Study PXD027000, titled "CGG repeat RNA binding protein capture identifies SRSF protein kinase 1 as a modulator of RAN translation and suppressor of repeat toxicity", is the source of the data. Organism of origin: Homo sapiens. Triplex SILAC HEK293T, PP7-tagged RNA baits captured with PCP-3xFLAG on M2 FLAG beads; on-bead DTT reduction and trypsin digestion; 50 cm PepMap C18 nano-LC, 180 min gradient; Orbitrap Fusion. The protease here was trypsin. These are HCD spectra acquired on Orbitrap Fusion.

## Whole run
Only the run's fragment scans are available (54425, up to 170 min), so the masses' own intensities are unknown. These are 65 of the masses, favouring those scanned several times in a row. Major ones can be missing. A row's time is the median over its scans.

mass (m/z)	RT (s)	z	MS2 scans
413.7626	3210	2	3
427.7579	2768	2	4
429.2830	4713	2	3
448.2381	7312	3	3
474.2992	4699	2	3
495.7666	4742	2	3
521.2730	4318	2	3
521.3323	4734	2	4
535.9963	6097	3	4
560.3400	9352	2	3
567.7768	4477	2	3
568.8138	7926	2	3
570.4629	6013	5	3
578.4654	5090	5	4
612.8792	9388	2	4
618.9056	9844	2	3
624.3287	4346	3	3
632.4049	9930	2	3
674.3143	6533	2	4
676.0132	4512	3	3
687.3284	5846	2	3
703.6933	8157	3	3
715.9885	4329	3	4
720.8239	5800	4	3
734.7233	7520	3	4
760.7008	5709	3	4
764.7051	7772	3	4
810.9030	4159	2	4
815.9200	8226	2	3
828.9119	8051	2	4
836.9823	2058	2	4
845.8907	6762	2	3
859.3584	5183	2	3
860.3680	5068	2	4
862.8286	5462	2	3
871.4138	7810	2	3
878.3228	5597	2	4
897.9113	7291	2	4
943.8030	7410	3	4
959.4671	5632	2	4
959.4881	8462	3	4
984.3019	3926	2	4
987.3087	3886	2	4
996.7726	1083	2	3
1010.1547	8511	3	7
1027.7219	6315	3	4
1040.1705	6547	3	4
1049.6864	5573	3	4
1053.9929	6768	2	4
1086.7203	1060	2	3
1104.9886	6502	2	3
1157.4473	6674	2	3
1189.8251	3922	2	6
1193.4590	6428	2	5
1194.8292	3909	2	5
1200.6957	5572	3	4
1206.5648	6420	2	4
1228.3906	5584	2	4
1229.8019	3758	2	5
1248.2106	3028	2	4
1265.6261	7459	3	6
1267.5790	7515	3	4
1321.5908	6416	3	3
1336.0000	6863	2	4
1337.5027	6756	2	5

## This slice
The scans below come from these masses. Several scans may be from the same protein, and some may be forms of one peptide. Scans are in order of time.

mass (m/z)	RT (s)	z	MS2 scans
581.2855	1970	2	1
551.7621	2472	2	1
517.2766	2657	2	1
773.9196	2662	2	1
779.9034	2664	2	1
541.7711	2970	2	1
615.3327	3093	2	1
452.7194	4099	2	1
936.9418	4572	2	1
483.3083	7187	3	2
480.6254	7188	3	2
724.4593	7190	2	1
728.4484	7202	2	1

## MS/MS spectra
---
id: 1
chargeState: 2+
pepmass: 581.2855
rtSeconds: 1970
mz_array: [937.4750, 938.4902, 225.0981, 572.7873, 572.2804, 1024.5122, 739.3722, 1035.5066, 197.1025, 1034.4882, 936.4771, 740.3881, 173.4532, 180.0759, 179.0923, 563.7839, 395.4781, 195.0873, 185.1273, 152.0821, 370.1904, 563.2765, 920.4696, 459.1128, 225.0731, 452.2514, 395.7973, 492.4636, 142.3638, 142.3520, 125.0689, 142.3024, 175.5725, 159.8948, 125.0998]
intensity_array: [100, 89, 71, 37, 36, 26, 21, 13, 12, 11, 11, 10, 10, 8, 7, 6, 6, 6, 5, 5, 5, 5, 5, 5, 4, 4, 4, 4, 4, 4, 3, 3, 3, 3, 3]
Fragment assignments:
  185.13 y1 +R[Label:13C(6)15N(4)]
  739.37 y6
  370.19 y6++
  937.48 y8 +PT
  1024.51 y9 +S
  225.10 b2 +HS
  197.10 a2
  572.28 precursor-H2O++
  572.79 precursor-H2O++ 13C
Proposed peptide: HSPTPQQSNR[Label:13C(6)15N(4)] [0.65]

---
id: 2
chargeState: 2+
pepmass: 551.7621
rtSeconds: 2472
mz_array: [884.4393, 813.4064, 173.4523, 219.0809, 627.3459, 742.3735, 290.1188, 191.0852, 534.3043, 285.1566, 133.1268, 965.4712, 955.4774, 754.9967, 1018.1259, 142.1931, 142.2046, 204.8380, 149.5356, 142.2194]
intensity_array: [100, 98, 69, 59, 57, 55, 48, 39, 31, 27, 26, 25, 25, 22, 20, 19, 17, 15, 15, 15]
Fragment assignments:
  627.35 y5
  742.37 y6 +D
  813.41 y7 +A
  884.44 y8 +A
  955.48 y9 +A
  219.08 b2 +M[Oxidation]A
  290.12 b3 +A
  191.09 a2
Proposed peptide: M[Oxidation]AAADSVQQR[Label:13C(6)15N(4)] [0.99]

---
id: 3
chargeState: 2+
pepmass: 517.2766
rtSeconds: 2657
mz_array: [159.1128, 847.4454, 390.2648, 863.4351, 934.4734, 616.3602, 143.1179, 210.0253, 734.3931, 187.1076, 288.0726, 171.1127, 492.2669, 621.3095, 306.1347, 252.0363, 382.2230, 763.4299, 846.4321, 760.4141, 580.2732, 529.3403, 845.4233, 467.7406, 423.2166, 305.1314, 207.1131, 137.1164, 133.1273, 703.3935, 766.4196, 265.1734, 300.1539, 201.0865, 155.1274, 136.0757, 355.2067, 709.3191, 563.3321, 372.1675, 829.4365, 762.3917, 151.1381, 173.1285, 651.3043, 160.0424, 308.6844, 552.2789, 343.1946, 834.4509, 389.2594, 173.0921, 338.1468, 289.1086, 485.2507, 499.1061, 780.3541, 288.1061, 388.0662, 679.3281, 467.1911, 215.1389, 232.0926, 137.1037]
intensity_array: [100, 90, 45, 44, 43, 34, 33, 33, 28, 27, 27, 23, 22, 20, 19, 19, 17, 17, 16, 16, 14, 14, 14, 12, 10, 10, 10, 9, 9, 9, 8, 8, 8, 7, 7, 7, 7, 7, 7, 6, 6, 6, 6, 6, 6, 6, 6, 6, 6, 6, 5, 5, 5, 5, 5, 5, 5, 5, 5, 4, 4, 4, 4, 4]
Fragment assignments:
  151.14 y1 +K[Label:2H(4)]
  390.26 y4 +PAA
  616.36 y6 +PE
  308.68 y6++
  703.39 y7 +S
  760.41 y8 +G
  847.45 y9 +S
  187.11 b2 +SV
  133.13 y1-H2O
  343.19 y7-H2O++
  829.44 y9-H2O
  159.11 a2
  232.09 SGS internal
Proposed peptide: SVSGSPEPAAK[Label:2H(4)] [0.99]

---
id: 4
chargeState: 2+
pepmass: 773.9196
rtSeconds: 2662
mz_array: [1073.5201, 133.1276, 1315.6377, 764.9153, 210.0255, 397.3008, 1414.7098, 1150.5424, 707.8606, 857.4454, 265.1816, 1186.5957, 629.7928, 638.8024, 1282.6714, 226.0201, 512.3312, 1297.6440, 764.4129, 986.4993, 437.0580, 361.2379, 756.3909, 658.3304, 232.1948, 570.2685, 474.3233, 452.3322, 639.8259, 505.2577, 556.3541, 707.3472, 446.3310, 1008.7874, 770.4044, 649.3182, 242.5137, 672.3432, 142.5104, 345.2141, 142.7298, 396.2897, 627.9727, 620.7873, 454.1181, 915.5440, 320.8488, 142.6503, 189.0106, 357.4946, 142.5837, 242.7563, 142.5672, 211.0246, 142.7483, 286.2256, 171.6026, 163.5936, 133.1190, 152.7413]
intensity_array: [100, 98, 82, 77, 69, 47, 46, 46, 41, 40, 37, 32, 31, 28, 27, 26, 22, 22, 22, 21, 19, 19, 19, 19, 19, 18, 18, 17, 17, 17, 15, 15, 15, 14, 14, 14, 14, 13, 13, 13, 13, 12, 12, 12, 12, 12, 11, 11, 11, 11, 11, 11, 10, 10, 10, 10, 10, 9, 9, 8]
Fragment assignments:
  265.18 y3 +GGK[Label:2H(4)]
  397.30 y4 +K[Label:2H(4)]
  512.33 y5 +D
  770.40 y7 +EE
  857.45 y8 +S
  986.50 y9 +E
  1073.52 y10 +S
  1186.60 y11 +L
  1315.64 y12 +E
  658.33 y12++
  1414.71 y13 +V
  707.86 y13++
  232.19 b2 +K[Label:2H(4)]V
  361.24 b3 +E
  474.32 b4 +L
  1150.54 b10
  1282.67 b11 +K[Label:2H(4)]
  133.13 y1-H2O
  1297.64 y12-H2O
  649.32 y12-H2O++
  446.33 a4
  764.92 precursor-H2O++
Proposed peptide: K[Label:2H(4)]VELSESEEDK[Label:2H(4)]GGK[Label:2H(4)] [0.99]

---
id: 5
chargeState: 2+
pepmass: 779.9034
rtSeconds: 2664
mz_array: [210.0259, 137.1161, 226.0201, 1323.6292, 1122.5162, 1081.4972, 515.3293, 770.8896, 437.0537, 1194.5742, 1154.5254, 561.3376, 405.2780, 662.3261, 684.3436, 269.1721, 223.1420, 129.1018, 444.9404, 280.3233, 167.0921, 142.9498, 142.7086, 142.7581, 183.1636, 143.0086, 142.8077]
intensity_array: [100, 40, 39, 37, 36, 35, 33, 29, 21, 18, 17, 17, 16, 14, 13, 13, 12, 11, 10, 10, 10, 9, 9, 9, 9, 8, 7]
Fragment assignments:
  269.17 y3 +GGK[Label:13C(6)15N(2)]
  405.28 y4 +K[Label:13C(6)15N(2)]
  1081.50 y10
  1194.57 y11 +L
  1323.63 y12 +E
  662.33 y12++
  1154.53 b10
  137.12 y1-H2O
  770.89 precursor-H2O++
Proposed peptide: K[Label:13C(6)15N(2)]VELSESEEDK[Label:13C(6)15N(2)]GGK[Label:13C(6)15N(2)] [0.90]

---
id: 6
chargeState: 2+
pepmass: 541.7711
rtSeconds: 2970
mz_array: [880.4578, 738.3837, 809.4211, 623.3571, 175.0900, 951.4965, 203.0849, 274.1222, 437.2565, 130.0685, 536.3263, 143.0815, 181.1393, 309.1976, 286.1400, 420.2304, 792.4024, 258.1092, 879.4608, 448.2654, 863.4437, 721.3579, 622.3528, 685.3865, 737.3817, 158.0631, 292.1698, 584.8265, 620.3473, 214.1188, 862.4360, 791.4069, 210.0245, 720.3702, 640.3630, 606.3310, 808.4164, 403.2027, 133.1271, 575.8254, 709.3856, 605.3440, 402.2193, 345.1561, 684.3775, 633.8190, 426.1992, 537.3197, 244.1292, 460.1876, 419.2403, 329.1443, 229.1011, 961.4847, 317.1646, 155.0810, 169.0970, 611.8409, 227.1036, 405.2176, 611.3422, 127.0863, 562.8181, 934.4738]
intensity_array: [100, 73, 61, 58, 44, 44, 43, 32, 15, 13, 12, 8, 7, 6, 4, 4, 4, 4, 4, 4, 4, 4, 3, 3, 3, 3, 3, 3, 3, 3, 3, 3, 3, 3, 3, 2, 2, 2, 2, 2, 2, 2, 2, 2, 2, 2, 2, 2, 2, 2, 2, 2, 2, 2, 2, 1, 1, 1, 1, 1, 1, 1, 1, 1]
Fragment assignments:
  181.14 y1 +R[Label:13C(6)]
  309.20 y2 +Q
  437.26 y3 +Q
  536.33 y4 +V
  623.36 y5 +S
  738.38 y6 +D
  809.42 y7 +A
  405.22 y7++
  880.46 y8 +A
  951.50 y9 +A
  203.08 b2 +MA
  274.12 b3 +A
  345.16 b4 +A
  460.19 b5 +D
  292.17 y2-NH3
  420.23 y3-NH3
  605.34 y5-H2O
  606.33 y5-NH3
  720.37 y6-H2O
  721.36 y6-NH3
  791.41 y7-H2O
  792.40 y7-NH3
  934.47 y9-NH3
  175.09 a2
  317.16 a4
  143.08 AA internal
  214.12 AAA internal
  258.11 AAD internal
  329.14 AAAD internal
Proposed peptide: MAAADSVQQR[Label:13C(6)] [0.99]

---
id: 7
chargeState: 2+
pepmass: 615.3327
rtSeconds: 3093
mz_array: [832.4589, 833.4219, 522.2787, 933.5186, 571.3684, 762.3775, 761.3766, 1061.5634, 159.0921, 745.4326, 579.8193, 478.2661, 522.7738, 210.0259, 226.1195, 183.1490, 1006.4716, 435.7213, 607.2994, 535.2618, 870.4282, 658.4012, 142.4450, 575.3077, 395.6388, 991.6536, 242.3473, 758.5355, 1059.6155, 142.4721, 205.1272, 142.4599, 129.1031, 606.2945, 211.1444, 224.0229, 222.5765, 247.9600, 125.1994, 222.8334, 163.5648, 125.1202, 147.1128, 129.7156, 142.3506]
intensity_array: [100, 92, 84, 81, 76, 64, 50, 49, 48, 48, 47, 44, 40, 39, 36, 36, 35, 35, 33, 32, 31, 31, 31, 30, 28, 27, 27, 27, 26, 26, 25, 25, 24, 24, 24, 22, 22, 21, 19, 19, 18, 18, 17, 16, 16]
Fragment assignments:
  571.37 y5
  658.40 y6 +S
  745.43 y7 +S
  832.46 y8 +S
  933.52 y9 +T
  1061.56 y10 +Q
  579.82 y11++ +P
  522.28 y10-H2O++
  522.77 y10-NH3++
Proposed peptide: APQTSSSPPPVR[Label:13C(6)] [0.99]

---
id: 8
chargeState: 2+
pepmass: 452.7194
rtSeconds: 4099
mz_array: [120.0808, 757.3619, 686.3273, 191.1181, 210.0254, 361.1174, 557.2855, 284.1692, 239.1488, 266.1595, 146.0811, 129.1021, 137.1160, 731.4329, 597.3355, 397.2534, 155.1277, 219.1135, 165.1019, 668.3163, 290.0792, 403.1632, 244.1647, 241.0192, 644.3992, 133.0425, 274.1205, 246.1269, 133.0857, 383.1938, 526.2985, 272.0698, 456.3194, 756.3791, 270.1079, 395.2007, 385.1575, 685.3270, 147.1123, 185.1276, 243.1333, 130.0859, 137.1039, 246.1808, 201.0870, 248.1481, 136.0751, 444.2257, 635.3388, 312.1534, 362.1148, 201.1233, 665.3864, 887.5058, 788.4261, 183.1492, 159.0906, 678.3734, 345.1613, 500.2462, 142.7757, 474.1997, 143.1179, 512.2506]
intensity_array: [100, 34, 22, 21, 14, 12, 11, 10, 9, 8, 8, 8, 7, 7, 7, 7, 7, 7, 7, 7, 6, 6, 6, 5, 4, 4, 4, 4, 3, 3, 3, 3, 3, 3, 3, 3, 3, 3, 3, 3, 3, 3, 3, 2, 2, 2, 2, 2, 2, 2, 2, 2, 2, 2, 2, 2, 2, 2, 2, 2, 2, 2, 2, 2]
Fragment assignments:
  155.13 y1 +K[Label:13C(6)15N(2)]
  284.17 y2 +E
  397.25 y3 +L
  557.29 y4 +C[Carbamidomethyl]
  686.33 y5 +E
  757.36 y6 +A
  219.11 b2 +FA
  137.12 y1-H2O
  266.16 y2-H2O
  668.32 y5-H2O
  191.12 a2
  201.09 AE internal
  243.13 LE internal
  246.13 C[Carbamidomethyl]L-CO internal
  272.07 EC[Carbamidomethyl]-H2O internal
  274.12 C[Carbamidomethyl]L internal
  290.08 EC[Carbamidomethyl] internal
  361.12 AEC[Carbamidomethyl] internal
  385.16 EC[Carbamidomethyl]L-H2O internal
  403.16 EC[Carbamidomethyl]L internal
  474.20 AEC[Carbamidomethyl]L internal
  120.08 immonium F
  133.04 immonium C(cam)
Proposed peptide: FAEC[Carbamidomethyl]LEK[Label:13C(6)15N(2)] [0.99]

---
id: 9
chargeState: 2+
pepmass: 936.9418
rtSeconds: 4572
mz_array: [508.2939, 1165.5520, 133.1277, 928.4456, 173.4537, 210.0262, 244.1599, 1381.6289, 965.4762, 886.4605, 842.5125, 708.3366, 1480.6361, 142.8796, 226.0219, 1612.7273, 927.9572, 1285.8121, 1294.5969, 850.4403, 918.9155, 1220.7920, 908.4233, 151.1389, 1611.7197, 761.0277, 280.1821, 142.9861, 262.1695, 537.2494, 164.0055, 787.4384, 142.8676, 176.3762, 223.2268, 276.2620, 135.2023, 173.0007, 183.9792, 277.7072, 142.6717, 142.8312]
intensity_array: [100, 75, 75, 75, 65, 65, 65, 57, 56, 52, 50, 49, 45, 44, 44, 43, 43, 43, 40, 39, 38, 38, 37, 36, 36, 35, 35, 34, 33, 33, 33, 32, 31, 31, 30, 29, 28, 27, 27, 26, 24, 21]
Fragment assignments:
  151.14 y1 +K[Label:2H(4)]
  280.18 y2 +E
  508.29 y4 +DL
  850.44 y7 +NLD
  965.48 y8 +D
  1165.55 y10 +AE
  1294.60 y11 +E
  1381.63 y12 +S
  1611.72 y14 +TE
  262.17 b2 +K[Label:2H(4)]E
  708.34 b6
  908.42 b8 +AE
  1480.64 b13
  133.13 y1-H2O
  244.16 b2-H2O
  928.45 precursor-NH3++
  1612.73 y14 13C
Proposed peptide: K[Label:2H(4)]ETESEAEDNLDDLEK[Label:2H(4)] [0.99]

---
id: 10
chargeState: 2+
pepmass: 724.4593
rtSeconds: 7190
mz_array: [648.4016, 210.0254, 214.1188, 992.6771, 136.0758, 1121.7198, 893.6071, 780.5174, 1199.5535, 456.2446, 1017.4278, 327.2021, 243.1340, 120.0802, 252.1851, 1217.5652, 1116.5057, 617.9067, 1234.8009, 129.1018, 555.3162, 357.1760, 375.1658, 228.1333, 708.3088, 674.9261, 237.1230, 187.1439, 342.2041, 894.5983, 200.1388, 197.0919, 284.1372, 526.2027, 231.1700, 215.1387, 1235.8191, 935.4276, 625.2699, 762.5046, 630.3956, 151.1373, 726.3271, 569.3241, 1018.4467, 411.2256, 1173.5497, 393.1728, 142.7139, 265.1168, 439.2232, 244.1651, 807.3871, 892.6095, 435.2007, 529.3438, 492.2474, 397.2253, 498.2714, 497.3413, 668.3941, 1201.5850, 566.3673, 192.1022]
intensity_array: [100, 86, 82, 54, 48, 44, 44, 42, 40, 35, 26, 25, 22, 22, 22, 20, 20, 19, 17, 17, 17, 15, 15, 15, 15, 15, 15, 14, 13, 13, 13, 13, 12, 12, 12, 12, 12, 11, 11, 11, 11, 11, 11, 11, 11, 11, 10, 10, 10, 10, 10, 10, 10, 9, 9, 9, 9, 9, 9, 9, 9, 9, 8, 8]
Fragment assignments:
  151.14 y1 +K[Label:2H(4)]
  252.19 y2 +T
  648.40 y5 +PWI
  780.52 y6 +K[Label:2H(4)]
  893.61 y7 +I
  992.68 y8 +V
  1121.72 y9 +E
  1234.80 y10 +L
  617.91 y10++
  674.93 y11++ +N
  214.12 b2 +VN
  327.20 b3 +L
  456.24 b4 +E
  555.32 b5 +V
  668.39 b6 +I
  630.40 y5-H2O
  762.50 y6-H2O
  197.09 b2-NH3
  439.22 b4-NH3
  187.14 IT-CO internal
  200.14 NL-CO internal
  215.14 IT internal
  228.13 NL internal
  243.13 LE internal
  284.14 PW internal
  342.20 LEV internal
  357.18 NLE internal
  397.23 PWI internal
  498.27 PWIT internal
  529.34 IK[Label:2H(4)]PW internal
Proposed peptide: VNLEVIK[Label:2H(4)]PWITK[Label:2H(4)] [0.99]

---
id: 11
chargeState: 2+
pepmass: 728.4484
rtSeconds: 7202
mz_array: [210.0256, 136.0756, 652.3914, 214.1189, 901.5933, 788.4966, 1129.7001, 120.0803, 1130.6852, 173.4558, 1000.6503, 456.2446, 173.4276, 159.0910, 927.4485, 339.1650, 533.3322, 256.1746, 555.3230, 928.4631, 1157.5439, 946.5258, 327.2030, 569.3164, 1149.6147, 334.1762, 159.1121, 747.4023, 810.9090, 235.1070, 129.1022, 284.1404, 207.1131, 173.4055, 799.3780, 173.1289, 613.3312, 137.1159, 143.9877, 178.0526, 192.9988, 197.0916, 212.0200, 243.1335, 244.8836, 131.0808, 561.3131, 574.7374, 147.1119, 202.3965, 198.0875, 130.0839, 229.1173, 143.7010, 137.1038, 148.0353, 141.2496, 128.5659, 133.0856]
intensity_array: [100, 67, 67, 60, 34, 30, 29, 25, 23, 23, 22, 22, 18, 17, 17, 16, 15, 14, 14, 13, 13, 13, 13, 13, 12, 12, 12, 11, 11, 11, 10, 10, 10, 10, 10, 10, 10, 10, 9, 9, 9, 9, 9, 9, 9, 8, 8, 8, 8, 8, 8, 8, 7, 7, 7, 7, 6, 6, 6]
Against scan 10, this peptide measures about 7.98 Da heavier. Shared peaks include scan 10's b2, b3, b4 and b5. Shifted by that mass: scan 10's y6 to 788.50, y7 to 901.59, y8 to 1000.65, y9 to 1129.70.
Fragment assignments:
  256.17 y2 +TK[Label:13C(6)15N(2)]
  652.39 y5 +PWI
  788.50 y6 +K[Label:13C(6)15N(2)]
  901.59 y7 +I
  1000.65 y8 +V
  1129.70 y9 +E
  214.12 b2 +VN
  327.20 b3 +L
  456.24 b4 +E
  555.32 b5 +V
  137.12 y1-H2O
  197.09 b2-NH3
  533.33 IK[Label:13C(6)15N(2)]PW internal
  159.09 immonium W
Proposed peptide: VNLEVIK[Label:13C(6)15N(2)]PWITK[Label:13C(6)15N(2)] [0.99]

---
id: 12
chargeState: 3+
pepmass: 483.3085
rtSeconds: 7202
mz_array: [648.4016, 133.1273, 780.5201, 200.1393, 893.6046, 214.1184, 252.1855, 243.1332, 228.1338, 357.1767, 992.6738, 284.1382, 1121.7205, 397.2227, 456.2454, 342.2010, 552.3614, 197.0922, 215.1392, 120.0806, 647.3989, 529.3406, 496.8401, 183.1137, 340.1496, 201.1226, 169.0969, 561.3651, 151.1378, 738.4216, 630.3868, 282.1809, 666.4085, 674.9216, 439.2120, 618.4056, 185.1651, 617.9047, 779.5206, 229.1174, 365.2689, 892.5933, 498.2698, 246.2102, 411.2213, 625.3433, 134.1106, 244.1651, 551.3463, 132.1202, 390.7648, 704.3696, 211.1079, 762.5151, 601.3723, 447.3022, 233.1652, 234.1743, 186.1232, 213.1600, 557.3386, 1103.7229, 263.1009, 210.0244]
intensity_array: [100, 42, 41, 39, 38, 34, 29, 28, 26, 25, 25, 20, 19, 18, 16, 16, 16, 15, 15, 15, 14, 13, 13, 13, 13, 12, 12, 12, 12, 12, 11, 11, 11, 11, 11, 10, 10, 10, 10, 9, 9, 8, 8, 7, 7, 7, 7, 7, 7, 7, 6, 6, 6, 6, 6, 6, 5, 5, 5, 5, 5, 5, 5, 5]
Same neutral mass as scan 10, in a different charge state and at about the same time. Shared peaks include scan 10's y2, y5, y6, y7, y8, y9, y10++ and y11++.
Fragment assignments:
  151.14 y1 +K[Label:2H(4)]
  252.19 y2 +T
  365.27 y3 +I
  551.35 y4 +W
  648.40 y5 +P
  780.52 y6 +K[Label:2H(4)]
  390.76 y6++
  893.60 y7 +I
  447.30 y7++
  992.67 y8 +V
  496.84 y8++
  1121.72 y9 +E
  561.37 y9++
  617.90 y10++ +L
  674.92 y11++ +N
  214.12 b2 +VN
  456.25 b4 +LE
  133.13 y1-H2O
  134.11 y1-NH3
  234.17 y2-H2O
  630.39 y5-H2O
  762.52 y6-H2O
  552.36 y9-H2O++
  666.41 y11-NH3++
  197.09 b2-NH3
  186.12 a2
  185.17 VI-CO internal
  200.14 NL-CO internal
  201.12 EV-CO internal
  211.11 EV-H2O internal
  213.16 VI internal
  215.14 IT internal
  228.13 NL internal
  229.12 EV internal
  243.13 LE internal
  246.21 IK[Label:2H(4)] internal
  284.14 PW internal
  342.20 LEV internal
  357.18 NLE internal
  397.22 PWI internal
  498.27 PWIT internal
  529.34 IK[Label:2H(4)]PW internal
  618.41 y10++ 13C
Proposed peptide: VNLEVIK[Label:2H(4)]PWITK[Label:2H(4)] [0.99]

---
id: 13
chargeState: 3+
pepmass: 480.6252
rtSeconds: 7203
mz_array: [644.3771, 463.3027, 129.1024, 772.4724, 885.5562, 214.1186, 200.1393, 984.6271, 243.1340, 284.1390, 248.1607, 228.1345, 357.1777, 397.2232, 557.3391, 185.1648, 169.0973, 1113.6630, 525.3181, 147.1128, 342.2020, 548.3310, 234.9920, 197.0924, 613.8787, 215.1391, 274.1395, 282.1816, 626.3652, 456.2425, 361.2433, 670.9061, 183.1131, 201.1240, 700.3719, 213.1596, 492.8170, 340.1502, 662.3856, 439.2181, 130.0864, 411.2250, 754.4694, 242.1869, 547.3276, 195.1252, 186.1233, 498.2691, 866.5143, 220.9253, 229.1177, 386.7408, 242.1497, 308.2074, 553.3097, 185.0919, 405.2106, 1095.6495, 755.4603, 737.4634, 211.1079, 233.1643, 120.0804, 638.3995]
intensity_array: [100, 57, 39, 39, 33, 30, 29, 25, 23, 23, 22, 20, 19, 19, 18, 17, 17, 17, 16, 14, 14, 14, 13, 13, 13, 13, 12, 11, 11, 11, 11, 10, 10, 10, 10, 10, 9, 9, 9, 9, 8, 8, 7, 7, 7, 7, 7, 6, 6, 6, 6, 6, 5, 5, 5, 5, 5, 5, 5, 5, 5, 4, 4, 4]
Against scan 12, this peptide measures about 8.05 Da lighter. The peaks in common include that scan's b2 and b4. Shifted by that mass, divided by the ion's charge: that scan's y6 to 772.47, y6++ to 386.74, y7 to 885.56, y8 to 984.63, y8++ to 492.82.
Fragment assignments:
  147.11 y1 +K
  248.16 y2 +T
  361.24 y3 +I
  547.33 y4 +W
  644.38 y5 +P
  772.47 y6 +K
  386.74 y6++
  885.56 y7 +I
  984.63 y8 +V
  492.82 y8++
  1113.66 y9 +E
  557.34 y9++
  613.88 y10++ +L
  670.91 y11++ +N
  214.12 b2 +VN
  456.24 b4 +LE
  129.10 y1-H2O
  130.09 y1-NH3
  626.37 y5-H2O
  754.47 y6-H2O
  1095.65 y9-H2O
  548.33 y9-H2O++
  662.39 y11-NH3++
  197.09 b2-NH3
  439.22 b4-NH3
  186.12 a2
  185.16 VI-CO internal
  200.14 NL-CO internal
  201.12 EV-CO internal
  211.11 EV-H2O internal
  213.16 VI internal
  215.14 IT internal
  228.13 NL internal
  229.12 EV internal
  242.19 IK internal
  243.13 LE internal
  284.14 PW internal
  342.20 LEV internal
  357.18 NLE internal
  397.22 PWI internal
  498.27 PWIT internal
  525.32 IKPW internal
Proposed peptide: VNLEVIKPWITK [0.99]

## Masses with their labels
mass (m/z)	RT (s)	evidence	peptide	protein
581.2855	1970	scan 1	HSPTPQQSNR[Label:13C(6)15N(4)] (uncertain)	SRRM1, if the peptide is right
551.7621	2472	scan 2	M[Oxidation]AAADSVQQR[Label:13C(6)15N(4)]	SRRM1
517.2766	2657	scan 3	SVSGSPEPAAK[Label:2H(4)]	SRRM1
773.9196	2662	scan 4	K[Label:2H(4)]VELSESEEDK[Label:2H(4)]GGK[Label:2H(4)]	SRRM1
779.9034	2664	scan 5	K[Label:13C(6)15N(2)]VELSESEEDK[Label:13C(6)15N(2)]GGK[Label:13C(6)15N(2)]	SRRM1
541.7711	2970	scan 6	MAAADSVQQR[Label:13C(6)]	SRRM1
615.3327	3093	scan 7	APQTSSSPPPVR[Label:13C(6)]	SRRM1
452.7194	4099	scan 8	FAEC[Carbamidomethyl]LEK[Label:13C(6)15N(2)]	SRRM1
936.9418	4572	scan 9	K[Label:2H(4)]ETESEAEDNLDDLEK[Label:2H(4)]	SRRM1
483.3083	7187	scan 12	VNLEVIK[Label:2H(4)]PWITK[Label:2H(4)]	SRRM1
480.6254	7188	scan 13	VNLEVIKPWITK	SRRM1
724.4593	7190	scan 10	VNLEVIK[Label:2H(4)]PWITK[Label:2H(4)]	SRRM1
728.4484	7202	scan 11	VNLEVIK[Label:13C(6)15N(2)]PWITK[Label:13C(6)15N(2)]	SRRM1

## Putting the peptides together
- Scans 2, 3, 4, 5, 6, 7, 8, 9, 10, 11, 12 and 13: 7 peptides of Serine/arginine repetitive matrix protein 1 (SRRM1, Q8IYB3). These scans cover residues 30-36, 43-54, 459-482, 690-701, 752-762 and 870-885 of its 904 residues. Scan 1 may belong here too.